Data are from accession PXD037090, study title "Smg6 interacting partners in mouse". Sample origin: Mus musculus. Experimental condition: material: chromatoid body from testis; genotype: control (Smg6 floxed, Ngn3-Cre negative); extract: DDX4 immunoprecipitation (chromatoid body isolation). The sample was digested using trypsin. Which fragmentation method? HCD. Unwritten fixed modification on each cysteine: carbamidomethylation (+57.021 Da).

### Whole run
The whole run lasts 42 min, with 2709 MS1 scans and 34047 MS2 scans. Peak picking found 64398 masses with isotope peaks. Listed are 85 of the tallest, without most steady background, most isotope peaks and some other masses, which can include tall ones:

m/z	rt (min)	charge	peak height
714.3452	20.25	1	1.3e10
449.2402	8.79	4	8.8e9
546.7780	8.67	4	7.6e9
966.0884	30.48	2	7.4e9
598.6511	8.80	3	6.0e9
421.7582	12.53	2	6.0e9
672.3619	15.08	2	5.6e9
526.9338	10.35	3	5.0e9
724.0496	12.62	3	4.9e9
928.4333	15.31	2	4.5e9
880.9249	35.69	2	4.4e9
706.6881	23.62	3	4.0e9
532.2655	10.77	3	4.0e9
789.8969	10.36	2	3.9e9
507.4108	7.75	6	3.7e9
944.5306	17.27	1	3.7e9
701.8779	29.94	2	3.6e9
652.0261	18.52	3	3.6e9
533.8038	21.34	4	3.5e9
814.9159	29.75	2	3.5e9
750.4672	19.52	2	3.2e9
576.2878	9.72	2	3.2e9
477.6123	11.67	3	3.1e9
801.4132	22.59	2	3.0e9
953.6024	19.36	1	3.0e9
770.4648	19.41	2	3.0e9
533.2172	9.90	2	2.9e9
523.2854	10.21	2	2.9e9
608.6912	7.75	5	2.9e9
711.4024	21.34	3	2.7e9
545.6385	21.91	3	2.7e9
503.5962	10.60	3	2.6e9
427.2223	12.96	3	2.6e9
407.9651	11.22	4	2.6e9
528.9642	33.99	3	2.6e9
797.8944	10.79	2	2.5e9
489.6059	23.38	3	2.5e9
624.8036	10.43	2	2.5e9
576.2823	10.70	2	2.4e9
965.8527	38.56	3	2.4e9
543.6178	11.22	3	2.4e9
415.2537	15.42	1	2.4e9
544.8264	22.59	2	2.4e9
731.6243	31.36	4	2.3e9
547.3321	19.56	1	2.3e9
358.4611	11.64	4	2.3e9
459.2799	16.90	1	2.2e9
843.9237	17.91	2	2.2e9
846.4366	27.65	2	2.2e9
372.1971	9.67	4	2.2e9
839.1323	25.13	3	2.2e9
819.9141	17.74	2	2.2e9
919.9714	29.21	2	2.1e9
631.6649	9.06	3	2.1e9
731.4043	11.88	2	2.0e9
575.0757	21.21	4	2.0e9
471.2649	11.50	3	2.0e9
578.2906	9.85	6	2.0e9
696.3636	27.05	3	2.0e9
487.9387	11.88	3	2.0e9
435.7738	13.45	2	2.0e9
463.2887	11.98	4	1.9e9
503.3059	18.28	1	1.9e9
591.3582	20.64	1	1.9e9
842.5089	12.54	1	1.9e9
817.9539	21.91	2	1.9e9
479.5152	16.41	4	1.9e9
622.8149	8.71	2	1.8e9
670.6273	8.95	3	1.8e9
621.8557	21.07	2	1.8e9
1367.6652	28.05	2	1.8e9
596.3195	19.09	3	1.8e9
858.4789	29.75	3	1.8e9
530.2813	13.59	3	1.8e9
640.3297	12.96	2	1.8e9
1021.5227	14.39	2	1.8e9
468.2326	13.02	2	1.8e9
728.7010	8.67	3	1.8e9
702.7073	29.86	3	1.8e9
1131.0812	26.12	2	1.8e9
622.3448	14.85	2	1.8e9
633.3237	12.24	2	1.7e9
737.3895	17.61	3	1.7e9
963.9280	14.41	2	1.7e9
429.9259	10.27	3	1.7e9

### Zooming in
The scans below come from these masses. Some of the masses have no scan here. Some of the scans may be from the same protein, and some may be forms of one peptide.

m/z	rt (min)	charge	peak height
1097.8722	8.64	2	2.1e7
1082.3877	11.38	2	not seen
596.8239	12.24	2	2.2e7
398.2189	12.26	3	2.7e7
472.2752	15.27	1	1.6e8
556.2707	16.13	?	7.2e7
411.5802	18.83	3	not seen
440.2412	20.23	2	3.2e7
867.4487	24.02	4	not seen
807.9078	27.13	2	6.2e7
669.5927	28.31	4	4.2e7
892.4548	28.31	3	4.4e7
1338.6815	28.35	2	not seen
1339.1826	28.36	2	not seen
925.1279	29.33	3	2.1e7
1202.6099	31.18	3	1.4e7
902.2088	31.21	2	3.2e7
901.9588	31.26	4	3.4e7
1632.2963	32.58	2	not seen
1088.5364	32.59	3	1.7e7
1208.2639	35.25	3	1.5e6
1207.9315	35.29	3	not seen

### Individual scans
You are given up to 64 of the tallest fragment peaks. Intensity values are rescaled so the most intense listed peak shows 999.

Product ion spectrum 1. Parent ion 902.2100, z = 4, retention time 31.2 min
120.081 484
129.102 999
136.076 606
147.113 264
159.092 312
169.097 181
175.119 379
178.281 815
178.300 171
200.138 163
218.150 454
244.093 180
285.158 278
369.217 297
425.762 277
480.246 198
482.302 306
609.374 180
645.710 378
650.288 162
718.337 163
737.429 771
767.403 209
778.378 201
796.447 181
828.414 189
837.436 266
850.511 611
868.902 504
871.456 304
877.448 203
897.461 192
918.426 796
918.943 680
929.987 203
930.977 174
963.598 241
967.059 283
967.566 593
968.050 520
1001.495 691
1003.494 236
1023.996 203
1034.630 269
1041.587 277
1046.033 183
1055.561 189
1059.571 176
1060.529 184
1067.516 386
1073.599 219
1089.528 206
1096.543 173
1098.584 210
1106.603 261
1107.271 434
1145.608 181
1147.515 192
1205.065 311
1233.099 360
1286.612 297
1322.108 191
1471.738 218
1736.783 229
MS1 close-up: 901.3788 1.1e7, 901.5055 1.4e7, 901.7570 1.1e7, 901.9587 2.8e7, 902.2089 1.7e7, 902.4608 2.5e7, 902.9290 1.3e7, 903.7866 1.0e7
What each peak is: y1 +K = 147.11, y2 +A = 218.15, y4 +FD = 480.25, y7 +SSI = 767.40, y9 +PH = 1001.50, y12 +NGN = 1286.61, y16 = 1736.78, y16²⁺ = 868.90, y17²⁺ +V = 918.43, y20²⁺ +DQV = 1089.53, b7 = 609.37, b9 +AG = 737.43, b9²⁺ = 369.22, b10 +I = 850.51, b10²⁺ = 425.76, b11 +L = 963.60, b11²⁺ = 482.30, b12 +A = 1034.63, y1-H2O = 129.10, y2-H2O = 200.14, precursor-H2O⁴⁺ = 897.46, imm F = 120.08, imm Y = 136.08
Call: AAAKGPLAGILAYTEDQVVSTDFNGNPHSSIFDAK via the M+1 peak - 85%
Source protein: Glyceraldehyde-3-phosphate dehydrogenase, testis-specific (Gapdhs, Q64467)

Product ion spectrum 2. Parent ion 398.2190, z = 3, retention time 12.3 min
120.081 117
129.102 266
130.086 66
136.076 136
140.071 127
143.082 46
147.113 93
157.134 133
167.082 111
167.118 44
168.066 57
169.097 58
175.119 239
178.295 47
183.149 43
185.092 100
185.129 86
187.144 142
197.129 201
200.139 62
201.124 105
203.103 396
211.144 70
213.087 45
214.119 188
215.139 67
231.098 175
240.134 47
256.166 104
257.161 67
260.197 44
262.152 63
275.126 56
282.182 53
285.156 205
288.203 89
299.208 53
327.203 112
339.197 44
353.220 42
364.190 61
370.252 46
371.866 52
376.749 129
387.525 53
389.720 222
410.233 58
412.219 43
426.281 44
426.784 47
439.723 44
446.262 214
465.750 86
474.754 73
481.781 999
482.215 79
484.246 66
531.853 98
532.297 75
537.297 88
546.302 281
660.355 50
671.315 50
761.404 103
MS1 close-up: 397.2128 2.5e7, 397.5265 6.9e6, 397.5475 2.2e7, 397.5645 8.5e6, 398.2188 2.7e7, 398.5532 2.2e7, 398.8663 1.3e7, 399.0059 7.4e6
What each peak is: y1 +R = 175.12, y5²⁺ = 339.20, y6²⁺ +T = 389.72, y7²⁺ +L = 446.26, y8²⁺ +A = 481.78, y9²⁺ +E = 546.30, b2 +TE = 231.10, y4-NH3 = 532.30, y5-NH3 = 660.36, y6-NH3 = 761.40, y9-H2O²⁺ = 537.30, b2-H2O = 213.09, a2 = 203.10, internal-AL-CO = 157.13, internal-AL = 185.13, internal-LT-CO = 187.14, internal-LT-H2O = 197.13, internal-LT = 215.14, imm F = 120.08
Call: TEALTQAFRR - 99%
Source protein: RuvB-like 2 (Ruvbl2, Q9WTM5)

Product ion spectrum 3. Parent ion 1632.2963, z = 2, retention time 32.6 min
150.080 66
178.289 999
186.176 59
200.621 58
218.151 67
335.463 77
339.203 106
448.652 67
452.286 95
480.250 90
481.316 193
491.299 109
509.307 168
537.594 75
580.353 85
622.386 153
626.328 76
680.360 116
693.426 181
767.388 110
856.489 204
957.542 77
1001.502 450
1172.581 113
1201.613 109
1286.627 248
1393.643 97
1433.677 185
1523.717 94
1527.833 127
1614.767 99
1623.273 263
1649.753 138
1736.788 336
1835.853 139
What each peak is: y2 +AK = 218.15, y4 +FD = 480.25, y6 +SI = 680.36, y7 +S = 767.39, y9 +PH = 1001.50, y11 +GN = 1172.58, y12 +N = 1286.63, y13 +F = 1433.68, y15 +TD = 1649.75, y16 +S = 1736.79, y17 +V = 1835.85, b4 = 339.20, b6 +GI = 509.31, b7 +L = 622.39, b8 +A = 693.43, b9 +Y = 856.49, b10 +T = 957.54, b12 +ED = 1201.61, b15 +QVV = 1527.83, b29²⁺ = 1523.72, b6-H2O = 491.30, a6 = 481.32, precursor-H2O²⁺ = 1623.27, internal-PLAGI = 452.29
Call: GPLAGILAYTEDQVVSTDFNGNPHSSIFDAK - 99%
Source protein: Glyceraldehyde-3-phosphate dehydrogenase, testis-specific (Gapdhs, Q64467)

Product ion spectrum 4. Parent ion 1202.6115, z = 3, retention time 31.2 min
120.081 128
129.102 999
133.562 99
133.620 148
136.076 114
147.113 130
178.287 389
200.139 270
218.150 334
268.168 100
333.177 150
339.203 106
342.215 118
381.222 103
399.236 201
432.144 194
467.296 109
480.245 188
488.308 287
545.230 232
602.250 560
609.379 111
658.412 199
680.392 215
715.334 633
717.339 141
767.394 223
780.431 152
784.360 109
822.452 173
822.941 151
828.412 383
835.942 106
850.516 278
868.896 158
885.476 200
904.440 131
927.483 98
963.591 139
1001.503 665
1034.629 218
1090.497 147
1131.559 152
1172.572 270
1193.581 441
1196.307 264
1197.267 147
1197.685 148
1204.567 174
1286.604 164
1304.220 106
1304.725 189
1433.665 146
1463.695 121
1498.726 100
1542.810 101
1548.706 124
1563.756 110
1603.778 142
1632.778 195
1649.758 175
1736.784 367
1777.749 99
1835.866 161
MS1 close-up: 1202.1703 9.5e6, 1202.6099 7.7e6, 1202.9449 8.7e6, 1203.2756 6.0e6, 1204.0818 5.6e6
What each peak is: y1 +K = 147.11, y2 +A = 218.15, y3 +D = 333.18, y4 +F = 480.25, y7 +SSI = 767.39, y8 +H = 904.44, y9 +P = 1001.50, y11 +GN = 1172.57, y12 +N = 1286.60, y13 +F = 1433.67, y13²⁺ = 717.34, y14 +D = 1548.71, y15 +T = 1649.76, y16 +S = 1736.78, y16²⁺ = 868.90, y17 +V = 1835.87, y22²⁺ = 1204.57, y28²⁺ = 1498.73, y30²⁺ +PL = 1603.78, b4 = 342.22, b5 +G = 399.24, b7 +PL = 609.38, b10 +AGI = 850.52, b11 +L = 963.59, b12 +A = 1034.63, b13 +Y = 1197.69, b16 +TED = 1542.81, b17²⁺ +Q = 835.94, b18²⁺ +V = 885.48, y1-H2O = 129.10, y2-H2O = 200.14, b5-H2O = 381.22, internal-GPL = 268.17, internal-GPLA = 339.20, imm F = 120.08, imm Y = 136.08
Call: AAAKGPLAGILAYTEDQVVSTDFNGNPHSSIFDAK via the M+1 peak - 90%
Source protein: Glyceraldehyde-3-phosphate dehydrogenase, testis-specific (Gapdhs, Q64467)

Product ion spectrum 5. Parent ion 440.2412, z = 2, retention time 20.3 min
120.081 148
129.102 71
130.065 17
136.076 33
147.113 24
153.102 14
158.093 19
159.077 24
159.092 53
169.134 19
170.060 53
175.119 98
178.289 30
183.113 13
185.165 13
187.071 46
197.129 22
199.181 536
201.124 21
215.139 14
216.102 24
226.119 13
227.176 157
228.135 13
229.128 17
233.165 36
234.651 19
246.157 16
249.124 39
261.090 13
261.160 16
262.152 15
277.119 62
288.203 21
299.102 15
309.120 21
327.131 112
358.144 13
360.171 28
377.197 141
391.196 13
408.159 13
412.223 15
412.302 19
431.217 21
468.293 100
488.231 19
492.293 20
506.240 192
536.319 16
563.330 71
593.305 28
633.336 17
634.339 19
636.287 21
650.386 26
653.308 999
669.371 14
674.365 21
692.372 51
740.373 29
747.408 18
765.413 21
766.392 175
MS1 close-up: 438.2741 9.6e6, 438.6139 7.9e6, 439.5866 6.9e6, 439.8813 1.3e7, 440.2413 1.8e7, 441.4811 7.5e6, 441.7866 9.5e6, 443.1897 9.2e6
What each peak is: y1 +R = 175.12, y2 +A = 246.16, y3 +M = 377.20, y4 +E = 506.24, y5 +F = 653.31, y6 +L = 766.39, b2 +LL = 227.18, y1-NH3 = 158.09, y2-NH3 = 229.13, y3-NH3 = 360.17, y4-H2O = 488.23, y5-NH3 = 636.29, a2 = 199.18, internal-LF-CO = 233.17, internal-FE-CO = 249.12, internal-EM = 261.09, internal-LF = 261.16, internal-FE = 277.12, internal-FEM = 408.16, imm F = 120.08
Call: LLFEMAR - 99%
Source protein: Katanin p60 ATPase-containing subunit A-like 1 (Katnal1, Q8K0T4) (or a close relative)

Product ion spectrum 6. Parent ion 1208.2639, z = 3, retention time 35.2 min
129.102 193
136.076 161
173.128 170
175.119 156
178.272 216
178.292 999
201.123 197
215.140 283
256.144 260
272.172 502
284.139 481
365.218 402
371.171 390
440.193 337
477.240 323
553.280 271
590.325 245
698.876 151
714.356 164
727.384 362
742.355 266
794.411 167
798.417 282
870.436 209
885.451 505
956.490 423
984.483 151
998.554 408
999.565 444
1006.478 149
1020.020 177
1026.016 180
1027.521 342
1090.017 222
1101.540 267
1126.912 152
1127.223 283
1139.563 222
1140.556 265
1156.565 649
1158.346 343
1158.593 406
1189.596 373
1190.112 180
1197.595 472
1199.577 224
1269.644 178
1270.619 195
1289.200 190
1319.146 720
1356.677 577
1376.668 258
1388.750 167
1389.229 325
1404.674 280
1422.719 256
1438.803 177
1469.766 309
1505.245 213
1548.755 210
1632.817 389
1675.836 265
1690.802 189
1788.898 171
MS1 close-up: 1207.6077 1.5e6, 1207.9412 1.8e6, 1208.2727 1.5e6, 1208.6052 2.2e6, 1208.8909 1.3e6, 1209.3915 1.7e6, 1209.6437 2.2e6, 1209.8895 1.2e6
What each peak is: y1 +R = 175.12, y5 = 477.24, y6 +I = 590.33, y7 +H = 727.38, y8 +A = 798.42, y9 +S = 885.45, y10 +A = 956.49, y11 +A = 1027.52, y12 +E = 1156.57, y13 +I = 1269.64, y14 +S = 1356.68, y15 +L = 1469.77, y16 +Y = 1632.82, y18 +GV = 1788.90, y21²⁺ +ECT = 1090.02, y22²⁺ +V = 1139.56, y24²⁺ +YV = 1270.62, y25²⁺ +P = 1319.15, y27²⁺ +GN = 1404.67, b8 = 870.44, b9 +N = 984.48, a2 = 215.14, internal-PWS = 371.17, imm Y = 136.08
Call: EIPWSSIGNPYVVECTGVYLSIEAASAHISSGAR via the M+2 peak - 98%
Source protein: Glyceraldehyde-3-phosphate dehydrogenase, testis-specific (Gapdhs, Q64467)

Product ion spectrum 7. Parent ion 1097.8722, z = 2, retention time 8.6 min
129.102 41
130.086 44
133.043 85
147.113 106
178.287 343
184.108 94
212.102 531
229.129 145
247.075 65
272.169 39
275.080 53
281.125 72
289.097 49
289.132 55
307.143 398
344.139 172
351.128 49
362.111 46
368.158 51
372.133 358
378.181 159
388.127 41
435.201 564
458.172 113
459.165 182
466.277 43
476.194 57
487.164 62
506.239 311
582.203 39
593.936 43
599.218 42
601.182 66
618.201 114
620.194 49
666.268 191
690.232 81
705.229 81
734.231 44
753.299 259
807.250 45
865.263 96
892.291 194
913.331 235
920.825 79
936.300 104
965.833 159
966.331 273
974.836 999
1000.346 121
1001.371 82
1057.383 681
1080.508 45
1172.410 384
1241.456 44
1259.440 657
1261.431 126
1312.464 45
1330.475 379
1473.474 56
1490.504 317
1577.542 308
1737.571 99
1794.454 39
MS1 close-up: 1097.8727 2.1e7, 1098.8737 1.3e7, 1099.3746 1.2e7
What each peak is: y1 +K = 147.11, y2 +C = 307.14, y3 +A = 378.18, y4 +G = 435.20, y5 +A = 506.24, y6 +C = 666.27, y7 +S = 753.30, y8 +C = 913.33, y10 +GS = 1057.38, y11 +D = 1172.41, y12 +S = 1259.44, y13 +A = 1330.48, y14 +C = 1490.50, y15 +S = 1577.54, y16 +C = 1737.57, y18²⁺ +PN = 974.84, b2 +MD = 247.08, b4 +PN = 458.17, b5 +C = 618.20, b6 +S = 705.23, b7 +C = 865.26, b8 +A = 936.30, y1-H2O = 129.10, y1-NH3 = 130.09, y2-H2O = 289.13, y13-H2O = 1312.46, y14-NH3 = 1473.47, y18-H2O²⁺ = 965.83, y18-NH3²⁺ = 966.33, internal-PN-CO = 184.11, internal-PN = 212.10, internal-NC = 275.08, internal-CAG = 289.10, internal-NCS = 362.11, internal-PNC = 372.13, internal-PNCS = 459.17, internal-PNCSCA = 690.23, imm C(cam) = 133.04
Call: MDPNCSCASDGSCSCAGACK - 99%
Source protein: Metallothionein-2 (Mt2, P02798)

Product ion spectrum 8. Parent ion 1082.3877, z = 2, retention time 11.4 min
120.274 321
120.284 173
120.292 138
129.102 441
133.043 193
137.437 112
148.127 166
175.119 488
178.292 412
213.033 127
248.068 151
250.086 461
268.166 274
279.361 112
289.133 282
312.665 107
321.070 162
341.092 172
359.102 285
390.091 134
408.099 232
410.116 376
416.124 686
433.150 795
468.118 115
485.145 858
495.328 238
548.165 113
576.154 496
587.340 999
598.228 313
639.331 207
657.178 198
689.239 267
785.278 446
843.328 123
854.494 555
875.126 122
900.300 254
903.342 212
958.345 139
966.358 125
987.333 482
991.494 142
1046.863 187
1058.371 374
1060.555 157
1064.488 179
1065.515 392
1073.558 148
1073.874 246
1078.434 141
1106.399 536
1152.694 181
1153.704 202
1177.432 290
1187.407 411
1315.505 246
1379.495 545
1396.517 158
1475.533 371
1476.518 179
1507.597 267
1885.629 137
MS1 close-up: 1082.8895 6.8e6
What each peak is: y2 +CA = 250.09, y3 +C = 410.12, y5 +CS = 657.18, y6 +K = 785.28, y7 +D = 900.30, y8 +S = 987.33, y9 +A = 1058.37, y10 +E = 1187.41, y11 +K = 1315.51, y12 +C = 1475.53, y15²⁺ +GCI = 903.34, b2 +CS = 248.07, b3 +Q(-17.03) = 359.10, b4 +G = 416.12, b5 +C = 576.15, b6 +I = 689.24, b9 +CKE = 1106.40, b10 +A = 1177.43, b12 +SD = 1379.50, b13 +K = 1507.60, b3-H2O = 341.09, a1 = 133.04, precursor-NH3²⁺ = 1073.87, internal-CK = 289.13, internal-CC = 321.07, internal-CSC-H2O = 390.09, internal-CSC = 408.10
Call: CSQ(-17.03)GCICKEASDKCSCCA - 75%
Source protein: Metallothionein-2 (Mt2, P02798), if the peptide is right

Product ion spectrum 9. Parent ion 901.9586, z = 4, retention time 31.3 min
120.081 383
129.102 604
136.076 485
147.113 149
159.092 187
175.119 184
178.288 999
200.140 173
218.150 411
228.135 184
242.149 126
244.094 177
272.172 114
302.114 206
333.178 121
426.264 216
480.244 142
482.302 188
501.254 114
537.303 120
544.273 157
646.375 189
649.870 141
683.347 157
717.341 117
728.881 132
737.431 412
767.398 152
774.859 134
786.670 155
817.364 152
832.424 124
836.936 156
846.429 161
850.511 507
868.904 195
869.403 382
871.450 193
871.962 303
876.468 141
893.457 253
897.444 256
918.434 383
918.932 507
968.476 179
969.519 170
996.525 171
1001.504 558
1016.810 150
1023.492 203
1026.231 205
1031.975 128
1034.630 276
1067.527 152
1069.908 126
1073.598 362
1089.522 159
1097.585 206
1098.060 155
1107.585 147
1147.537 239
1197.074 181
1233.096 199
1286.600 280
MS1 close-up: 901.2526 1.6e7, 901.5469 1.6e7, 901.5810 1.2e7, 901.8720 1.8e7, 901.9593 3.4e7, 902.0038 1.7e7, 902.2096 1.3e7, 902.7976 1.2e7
Relative to scan 3, this peptide measures about 341.23 Da heavier. Shared peaks include that scan's y2, y4, y7, y9 and y12. Shifted by that mass: scan 3's b8 to 1034.63 (b12 here).
What each peak is: y1 +K = 147.11, y2 +A = 218.15, y3 +D = 333.18, y4 +F = 480.24, y7 +SSI = 767.40, y9 +PH = 1001.50, y9²⁺ = 501.25, y12 +NGN = 1286.60, y13²⁺ +F = 717.34, y14²⁺ +D = 774.86, y16²⁺ +ST = 868.90, y17²⁺ +V = 918.43, y19²⁺ +QV = 1031.98, y20²⁺ +D = 1089.52, b9 = 737.43, b10 +I = 850.51, b11²⁺ +L = 482.30, b12 +A = 1034.63, b14²⁺ +YT = 649.87, y1-H2O = 129.10, y2-H2O = 200.14, y19-NH3²⁺ = 1023.49, b18-H2O²⁺ = 876.47, b20-H2O²⁺ = 969.52, precursor-H2O⁴⁺ = 897.44, internal-QV = 228.14, internal-LAG = 242.15, internal-DQ = 244.09, imm F = 120.08, imm Y = 136.08, y16²⁺+i = 869.40, y17²⁺+i = 918.93
Call: AAAKGPLAGILAYTEDQVVSTDFNGNPHSSIFDAK - 90%
Source protein: Glyceraldehyde-3-phosphate dehydrogenase, testis-specific (Gapdhs, Q64467)

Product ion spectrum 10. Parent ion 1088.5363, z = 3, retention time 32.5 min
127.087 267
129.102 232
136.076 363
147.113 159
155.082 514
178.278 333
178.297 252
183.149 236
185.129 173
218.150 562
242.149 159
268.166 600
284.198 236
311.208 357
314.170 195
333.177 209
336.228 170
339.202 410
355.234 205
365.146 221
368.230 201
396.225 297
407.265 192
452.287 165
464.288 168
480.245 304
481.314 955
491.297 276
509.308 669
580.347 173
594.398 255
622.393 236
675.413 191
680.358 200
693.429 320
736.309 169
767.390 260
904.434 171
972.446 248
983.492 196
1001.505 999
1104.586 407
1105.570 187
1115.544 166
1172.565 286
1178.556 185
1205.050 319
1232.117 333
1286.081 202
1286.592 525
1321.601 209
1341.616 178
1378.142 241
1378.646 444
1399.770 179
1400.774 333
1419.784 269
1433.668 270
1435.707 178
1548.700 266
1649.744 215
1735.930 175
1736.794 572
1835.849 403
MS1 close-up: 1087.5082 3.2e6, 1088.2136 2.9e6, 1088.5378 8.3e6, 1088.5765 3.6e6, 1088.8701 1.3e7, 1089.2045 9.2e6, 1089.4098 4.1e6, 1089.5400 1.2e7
The same neutral mass as scan 3, in a different charge state and at about the same time. The peaks in common include scan 3's y6, y7, y9, y11, y13, y15, y16 and y17.
What each peak is: y1 +K = 147.11, y2 +A = 218.15, y3 +D = 333.18, y4 +F = 480.25, y6 +SI = 680.36, y7 +S = 767.39, y9 +PH = 1001.51, y10 +N = 1115.54, y11 +G = 1172.57, y13 +FN = 1433.67, y14 +D = 1548.70, y15 +T = 1649.74, y16 +S = 1736.79, y17 +V = 1835.85, y23²⁺ = 1286.08, y24²⁺ +A = 1321.60, y25²⁺ +L = 1378.14, b2 +GP = 155.08, b3 +L = 268.17, b4 +A = 339.20, b5 +G = 396.23, b6 +I = 509.31, b7 +L = 622.39, b8 +A = 693.43, y1-H2O = 129.10, y9-H2O = 983.49, b6-H2O = 491.30, b8-H2O = 675.41, a2 = 127.09, a4 = 311.21, a5 = 368.23, a6 = 481.31, a7 = 594.40, internal-LA = 185.13, internal-LAG = 242.15, internal-GIL = 284.20, internal-LAGI = 355.23, internal-PLAGI = 452.29, imm Y = 136.08, y23²⁺+i = 1286.59, y25²⁺+i = 1378.65
Call: GPLAGILAYTEDQVVSTDFNGNPHSSIFDAK - 99%
Source protein: Glyceraldehyde-3-phosphate dehydrogenase, testis-specific (Gapdhs, Q64467)

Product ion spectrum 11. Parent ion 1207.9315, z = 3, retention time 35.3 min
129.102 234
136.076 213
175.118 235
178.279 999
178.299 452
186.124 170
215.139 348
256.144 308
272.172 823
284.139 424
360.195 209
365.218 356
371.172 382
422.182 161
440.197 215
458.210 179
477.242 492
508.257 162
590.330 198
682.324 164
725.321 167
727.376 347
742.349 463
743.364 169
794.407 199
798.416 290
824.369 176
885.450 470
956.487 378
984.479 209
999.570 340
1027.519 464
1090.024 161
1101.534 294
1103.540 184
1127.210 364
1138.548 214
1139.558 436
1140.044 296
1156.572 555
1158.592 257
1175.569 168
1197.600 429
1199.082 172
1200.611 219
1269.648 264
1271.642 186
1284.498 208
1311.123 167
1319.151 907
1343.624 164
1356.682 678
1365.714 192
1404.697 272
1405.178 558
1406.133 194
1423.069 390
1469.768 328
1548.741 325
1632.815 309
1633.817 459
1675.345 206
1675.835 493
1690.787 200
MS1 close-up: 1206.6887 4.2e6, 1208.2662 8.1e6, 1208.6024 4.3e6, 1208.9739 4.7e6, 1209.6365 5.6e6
What each peak is: y1 +R = 175.12, y5 = 477.24, y6 +I = 590.33, y7 +H = 727.38, y8 +A = 798.42, y9 +S = 885.45, y10 +A = 956.49, y11 +A = 1027.52, y12 +E = 1156.57, y13 +I = 1269.65, y14 +S = 1356.68, y15 +L = 1469.77, y16 +Y = 1632.82, y21²⁺ = 1090.02, y22²⁺ +V = 1139.56, y25²⁺ +PYV = 1319.15, y27²⁺ +GN = 1404.70, b9 = 984.48, y12-H2O = 1138.55, b4-H2O = 508.26, b6-H2O = 682.32, a2 = 215.14, internal-PWS = 371.17, imm Y = 136.08, y16+i = 1633.82
Call: EIPWSSIGNPYVVECTGVYLSIEAASAHISSGAR via the M+1 peak - 95%
Source protein: Glyceraldehyde-3-phosphate dehydrogenase, testis-specific (Gapdhs, Q64467)

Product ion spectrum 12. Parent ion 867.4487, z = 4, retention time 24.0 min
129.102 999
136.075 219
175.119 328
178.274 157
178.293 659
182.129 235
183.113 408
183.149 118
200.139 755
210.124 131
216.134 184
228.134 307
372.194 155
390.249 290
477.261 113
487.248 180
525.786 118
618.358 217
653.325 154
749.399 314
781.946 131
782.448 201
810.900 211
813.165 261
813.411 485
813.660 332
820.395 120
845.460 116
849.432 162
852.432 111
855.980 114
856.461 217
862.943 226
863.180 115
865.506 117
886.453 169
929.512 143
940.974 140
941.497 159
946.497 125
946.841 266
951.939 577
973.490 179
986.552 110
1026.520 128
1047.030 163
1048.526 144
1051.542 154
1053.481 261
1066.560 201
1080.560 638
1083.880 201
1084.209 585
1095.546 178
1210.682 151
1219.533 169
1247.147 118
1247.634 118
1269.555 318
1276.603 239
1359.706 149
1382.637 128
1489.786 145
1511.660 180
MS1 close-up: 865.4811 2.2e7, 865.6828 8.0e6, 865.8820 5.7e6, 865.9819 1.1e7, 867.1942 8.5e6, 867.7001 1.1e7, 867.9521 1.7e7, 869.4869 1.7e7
What each peak is: y1 +R = 175.12, y3 +SK = 390.25, y5 +LD = 618.36, y6 +M = 749.40, y7 +H = 886.45, y8 +S = 973.49, y8²⁺ = 487.25, y16²⁺ = 951.94, y26³⁺ = 1051.54, y27³⁺ +P = 1083.88, y27⁴⁺ = 813.17, b2 +SK = 216.13, b13²⁺ = 781.95, b13²⁺+i = 782.45, y27⁴⁺+i = 813.41, y27⁴⁺+2i = 813.66, y27³⁺+i = 1084.21
Call: SKPLLFRPIMELHPEDTLQMDSHMLDSKR via the M+2 peak - 90%
Source protein: Leucine carboxyl methyltransferase 1 (Lcmt1, A2RTH5)

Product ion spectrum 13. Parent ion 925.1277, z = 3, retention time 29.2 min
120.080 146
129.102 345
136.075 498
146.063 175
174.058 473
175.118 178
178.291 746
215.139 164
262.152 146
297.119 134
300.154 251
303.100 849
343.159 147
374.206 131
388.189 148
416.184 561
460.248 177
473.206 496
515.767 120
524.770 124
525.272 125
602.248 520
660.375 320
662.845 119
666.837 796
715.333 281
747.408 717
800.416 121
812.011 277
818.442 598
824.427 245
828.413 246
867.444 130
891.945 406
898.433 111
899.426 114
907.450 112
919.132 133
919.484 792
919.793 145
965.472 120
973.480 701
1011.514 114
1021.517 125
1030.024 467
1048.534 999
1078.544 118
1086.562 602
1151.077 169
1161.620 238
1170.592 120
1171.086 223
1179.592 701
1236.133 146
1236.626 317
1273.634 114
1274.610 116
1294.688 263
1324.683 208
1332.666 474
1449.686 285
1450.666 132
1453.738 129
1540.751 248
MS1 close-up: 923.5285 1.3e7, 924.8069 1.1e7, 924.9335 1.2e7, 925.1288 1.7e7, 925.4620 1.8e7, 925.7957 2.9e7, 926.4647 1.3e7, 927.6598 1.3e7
What each peak is: y1 +R = 175.12, y2 +S = 262.15, y6 = 660.38, y7 +S = 747.41, y7²⁺ = 374.21, y8 +A = 818.44, y9 +T = 919.48, y9²⁺ = 460.25, y10 +E = 1048.53, y10²⁺ = 524.77, y11 +I = 1161.62, y12 +Y = 1324.68, y12²⁺ = 662.85, y13 +E = 1453.74, y14 +S = 1540.75, y16²⁺ +NK = 891.95, y17²⁺ +Y = 973.48, y18²⁺ +L = 1030.02, y19²⁺ +L = 1086.56, y20²⁺ +E = 1151.08, y21²⁺ +G = 1179.59, y22²⁺ +L = 1236.13, y22³⁺ = 824.43, y23³⁺ +E = 867.44, b1 +(+42.01)-M = 174.06, b2 +E = 303.10, b3 +L = 416.18, b4 +G = 473.21, b5 +E = 602.25, b6 +L = 715.33, b7 +L = 828.41, b12 = 1449.69, y10-H2O²⁺ = 515.77, y18-NH3²⁺ = 1021.52, y21-H2O²⁺ = 1170.59, y21-NH3²⁺ = 1171.09, a1 = 146.06, a3 = 388.19, a7 = 800.42, precursor-H2O³⁺ = 919.13, internal-ELG = 300.15, imm Y = 136.08, y10²⁺+i = 525.27, y22²⁺+i = 1236.63
Call: (+42.01)-MELGELLYNKSEYIETASGNKVSR - 99%
Source protein: Dynactin subunit 5 (Dctn5, Q9QZB9)

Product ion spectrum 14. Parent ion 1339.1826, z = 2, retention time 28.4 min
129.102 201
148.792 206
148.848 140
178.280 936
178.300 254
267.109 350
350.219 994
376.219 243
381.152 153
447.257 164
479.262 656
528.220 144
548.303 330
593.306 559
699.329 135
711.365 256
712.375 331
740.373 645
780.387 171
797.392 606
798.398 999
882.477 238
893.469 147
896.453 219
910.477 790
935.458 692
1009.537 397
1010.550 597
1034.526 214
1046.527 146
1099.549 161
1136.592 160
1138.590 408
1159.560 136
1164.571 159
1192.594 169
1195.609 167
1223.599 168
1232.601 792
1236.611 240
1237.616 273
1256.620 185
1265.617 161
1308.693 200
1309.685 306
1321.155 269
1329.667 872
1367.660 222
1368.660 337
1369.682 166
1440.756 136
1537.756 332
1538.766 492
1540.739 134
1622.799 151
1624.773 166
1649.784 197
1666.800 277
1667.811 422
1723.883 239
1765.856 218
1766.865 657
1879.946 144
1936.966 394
What each peak is: y3 +TQK = 376.22, y4 +A = 447.26, y5 +T = 548.30, y6 +Y = 711.37, y7 +S = 798.40, y8 +H = 935.46, y9 +V = 1034.53, y11 +TT = 1236.61, y12 +M = 1367.66, y14 +GL = 1537.76, y15 +E = 1666.80, b3 +VIH = 350.22, b4 +E = 479.26, b5 +N = 593.31, b6 +F = 740.37, b7 +G = 797.39, b8 +I = 910.48, b9 +V = 1009.54, b10 +E = 1138.59, b11 +G = 1195.61, b12 +L = 1308.69, y1-H2O = 129.10, y7-H2O = 780.39, y15-NH3 = 1649.78, y22-NH3²⁺ = 1223.60, b16-NH3 = 1723.88, b23-NH3²⁺ = 1256.62, a6 = 712.38, a8 = 882.48, precursor-NH3²⁺ = 1329.67, internal-HE = 267.11, internal-HEN = 381.15, internal-HENF = 528.22, y11+i = 1237.62, b12+i = 1309.69, y12+i = 1368.66, y14+i = 1538.77, y15+i = 1667.81
Call: VIHENFGIVEGLMTTVHSYTATQK via the M+2 peak - 99%
Source protein: Glyceraldehyde-3-phosphate dehydrogenase, testis-specific (Gapdhs, Q64467)

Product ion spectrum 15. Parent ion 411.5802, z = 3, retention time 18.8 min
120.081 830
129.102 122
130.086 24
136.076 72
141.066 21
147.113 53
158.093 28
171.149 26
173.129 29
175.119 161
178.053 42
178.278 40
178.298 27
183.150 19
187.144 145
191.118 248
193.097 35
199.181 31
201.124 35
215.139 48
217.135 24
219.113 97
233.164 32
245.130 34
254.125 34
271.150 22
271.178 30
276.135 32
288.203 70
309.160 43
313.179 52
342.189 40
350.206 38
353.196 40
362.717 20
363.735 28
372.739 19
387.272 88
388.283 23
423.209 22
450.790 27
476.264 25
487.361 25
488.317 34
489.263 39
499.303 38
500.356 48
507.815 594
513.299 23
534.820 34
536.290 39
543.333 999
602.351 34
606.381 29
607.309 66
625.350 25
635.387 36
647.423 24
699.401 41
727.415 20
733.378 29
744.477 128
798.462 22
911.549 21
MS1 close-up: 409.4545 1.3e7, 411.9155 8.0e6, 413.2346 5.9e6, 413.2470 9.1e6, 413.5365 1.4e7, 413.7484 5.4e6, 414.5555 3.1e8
What each peak is: y1 +R = 175.12, y2 +L = 288.20, y3 +V = 387.27, y4 +L = 500.36, y5 +F = 647.42, y6 +P = 744.48, y6²⁺ = 372.74, y7²⁺ +R = 450.79, y8²⁺ +N = 507.82, y9²⁺ +A = 543.33, b2 +FA = 219.11, b4²⁺ +NR = 245.13, b6 +PF = 733.38, y1-NH3 = 158.09, y2-NH3 = 271.18, y8-NH3²⁺ = 499.30, y9-NH3²⁺ = 534.82, a2 = 191.12, internal-NR = 271.15, internal-ANR = 342.19, imm F = 120.08
Call: FANRPFLVLR - 99%
Source protein: Fascin-3 (Fscn3, Q9QXW4)

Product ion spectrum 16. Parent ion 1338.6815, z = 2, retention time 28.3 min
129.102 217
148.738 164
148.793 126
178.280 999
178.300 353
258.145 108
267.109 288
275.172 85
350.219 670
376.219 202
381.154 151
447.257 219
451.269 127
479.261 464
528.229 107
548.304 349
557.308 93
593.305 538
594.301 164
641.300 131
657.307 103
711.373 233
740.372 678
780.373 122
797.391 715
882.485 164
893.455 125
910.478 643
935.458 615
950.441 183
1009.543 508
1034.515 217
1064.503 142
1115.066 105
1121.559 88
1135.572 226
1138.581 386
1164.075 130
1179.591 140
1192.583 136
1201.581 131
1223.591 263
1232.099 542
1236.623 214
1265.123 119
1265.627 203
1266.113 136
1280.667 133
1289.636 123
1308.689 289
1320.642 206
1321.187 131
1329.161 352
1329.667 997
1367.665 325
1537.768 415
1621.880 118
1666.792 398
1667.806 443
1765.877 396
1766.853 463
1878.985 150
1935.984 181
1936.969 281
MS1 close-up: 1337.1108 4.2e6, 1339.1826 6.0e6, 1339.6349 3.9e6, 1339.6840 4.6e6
What each peak is: y2 +QK = 275.17, y3 +T = 376.22, y4 +A = 447.26, y5 +T = 548.30, y6 +Y = 711.37, y8 +HS = 935.46, y9 +V = 1034.52, y10 +T = 1135.57, y11 +T = 1236.62, y12 +M = 1367.67, y14 +GL = 1537.77, y15 +E = 1666.79, y16 +V = 1765.88, y17 +I = 1878.99, y18 +G = 1935.98, y22²⁺ = 1232.10, b3 +VIH = 350.22, b4 +E = 479.26, b5 +N = 593.31, b6 +F = 740.37, b7 +G = 797.39, b8 +I = 910.48, b9 +V = 1009.54, b10 +E = 1138.58, b12 +GL = 1308.69, b20²⁺ = 1115.07, b23²⁺ +ATQ = 1265.12, y1-H2O = 129.10, y2-NH3 = 258.15, y22-NH3²⁺ = 1223.59, b7-NH3 = 780.37, b8-NH3 = 893.46, b10-NH3 = 1121.56, b22-NH3²⁺ = 1192.58, a4 = 451.27, a8 = 882.49, precursor-H2O²⁺ = 1329.16, precursor-NH3²⁺ = 1329.67, internal-HE = 267.11, internal-HEN = 381.15, b23²⁺+i = 1265.63, y15+i = 1667.81
Call: VIHENFGIVEGLMTTVHSYTATQK via the M+1 peak - 99%
Source protein: Glyceraldehyde-3-phosphate dehydrogenase, testis-specific (Gapdhs, Q64467)

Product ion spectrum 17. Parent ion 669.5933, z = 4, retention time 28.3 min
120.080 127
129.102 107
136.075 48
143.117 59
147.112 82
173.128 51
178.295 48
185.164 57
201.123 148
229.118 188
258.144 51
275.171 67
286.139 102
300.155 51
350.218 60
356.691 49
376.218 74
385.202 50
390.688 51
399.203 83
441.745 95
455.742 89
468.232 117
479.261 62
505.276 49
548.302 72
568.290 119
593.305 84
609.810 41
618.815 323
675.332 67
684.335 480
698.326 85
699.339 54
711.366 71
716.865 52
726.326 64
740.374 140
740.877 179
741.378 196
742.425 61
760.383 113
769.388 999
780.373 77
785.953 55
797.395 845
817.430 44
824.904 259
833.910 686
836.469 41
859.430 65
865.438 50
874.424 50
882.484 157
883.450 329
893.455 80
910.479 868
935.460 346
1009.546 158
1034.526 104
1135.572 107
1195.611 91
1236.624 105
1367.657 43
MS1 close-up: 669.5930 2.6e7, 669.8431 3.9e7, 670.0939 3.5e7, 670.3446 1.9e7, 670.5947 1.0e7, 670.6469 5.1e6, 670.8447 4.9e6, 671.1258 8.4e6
What each peak is: y1 +K = 147.11, y2 +Q = 275.17, y3 +T = 376.22, y5 +TA = 548.30, y6 +Y = 711.37, y8 +HS = 935.46, y8²⁺ = 468.23, y9 +V = 1034.53, y10 +T = 1135.57, y10²⁺ = 568.29, y11 +T = 1236.62, y11²⁺ = 618.82, y12 +M = 1367.66, y12²⁺ = 684.34, y13²⁺ +L = 740.88, y14²⁺ +G = 769.39, y15²⁺ +E = 833.91, y16²⁺ +V = 883.45, y23³⁺ = 859.43, b3 +VIH = 350.22, b4 +E = 479.26, b5 +N = 593.31, b6 +F = 740.37, b7 +G = 797.40, b7²⁺ = 399.20, b8 +I = 910.48, b8²⁺ = 455.74, b9 +V = 1009.55, b9²⁺ = 505.28, b11 +EG = 1195.61, y1-H2O = 129.10, y2-NH3 = 258.14, y11-H2O²⁺ = 609.81, y12-H2O²⁺ = 675.33, y14-H2O²⁺ = 760.38, y15-H2O²⁺ = 824.90, b7-NH3 = 780.37, b7-NH3²⁺ = 390.69, b8-NH3 = 893.46, a2 = 185.16, a8 = 882.48, internal-TV-CO = 173.13, internal-TV = 201.12, internal-VE = 229.12, internal-VEG = 286.14, internal-EGL = 300.16, imm F = 120.08, imm Y = 136.08, y13²⁺+i = 741.38
Call: VIHENFGIVEGLMTTVHSYTATQK - 99%
Source protein: Glyceraldehyde-3-phosphate dehydrogenase, testis-specific (Gapdhs, Q64467)

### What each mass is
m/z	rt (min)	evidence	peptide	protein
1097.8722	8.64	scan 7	MDPNCSCASDGSCSCAGACK	Mt2
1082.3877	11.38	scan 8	CSQ(-17.03)GCICKEASDKCSCCA (uncertain)	Mt2, if the peptide is right
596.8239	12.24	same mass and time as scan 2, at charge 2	TEALTQAFRR	Ruvbl2
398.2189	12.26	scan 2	TEALTQAFRR	Ruvbl2
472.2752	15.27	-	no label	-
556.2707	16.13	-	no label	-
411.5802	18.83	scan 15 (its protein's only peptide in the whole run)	FANRPFLVLR	Fscn3 (rests on one peptide)
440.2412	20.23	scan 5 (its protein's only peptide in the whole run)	LLFEMAR	Katnal1 (or a close relative) (rests on one peptide)
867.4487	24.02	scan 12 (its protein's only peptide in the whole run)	SKPLLFRPIMELHPEDTLQMDSHMLDSKR via the M+2 peak	Lcmt1 (rests on one peptide)
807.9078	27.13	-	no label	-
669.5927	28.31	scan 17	VIHENFGIVEGLMTTVHSYTATQK	Gapdhs
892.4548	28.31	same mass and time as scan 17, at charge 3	VIHENFGIVEGLMTTVHSYTATQK	Gapdhs
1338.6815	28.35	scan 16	VIHENFGIVEGLMTTVHSYTATQK via the M+1 peak	Gapdhs
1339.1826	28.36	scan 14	VIHENFGIVEGLMTTVHSYTATQK via the M+2 peak	Gapdhs
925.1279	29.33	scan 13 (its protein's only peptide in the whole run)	(+42.01)-MELGELLYNKSEYIETASGNKVSR	Dctn5 (rests on one peptide)
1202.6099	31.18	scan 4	AAAKGPLAGILAYTEDQVVSTDFNGNPHSSIFDAK via the M+1 peak	Gapdhs
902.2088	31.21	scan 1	AAAKGPLAGILAYTEDQVVSTDFNGNPHSSIFDAK via the M+1 peak	Gapdhs
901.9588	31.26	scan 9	AAAKGPLAGILAYTEDQVVSTDFNGNPHSSIFDAK	Gapdhs
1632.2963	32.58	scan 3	GPLAGILAYTEDQVVSTDFNGNPHSSIFDAK	Gapdhs
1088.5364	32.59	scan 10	GPLAGILAYTEDQVVSTDFNGNPHSSIFDAK	Gapdhs
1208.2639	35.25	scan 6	EIPWSSIGNPYVVECTGVYLSIEAASAHISSGAR via the M+2 peak	Gapdhs
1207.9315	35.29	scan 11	EIPWSSIGNPYVVECTGVYLSIEAASAHISSGAR via the M+1 peak	Gapdhs

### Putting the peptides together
- Scans 1, 3, 4, 6, 9, 10, 11, 14, 16 and 17: 4 peptides of Glyceraldehyde-3-phosphate dehydrogenase, testis-specific (Gapdhs, Q64467). These scans cover residues 187-220, 267-290 and 368-402 of its 440 residues.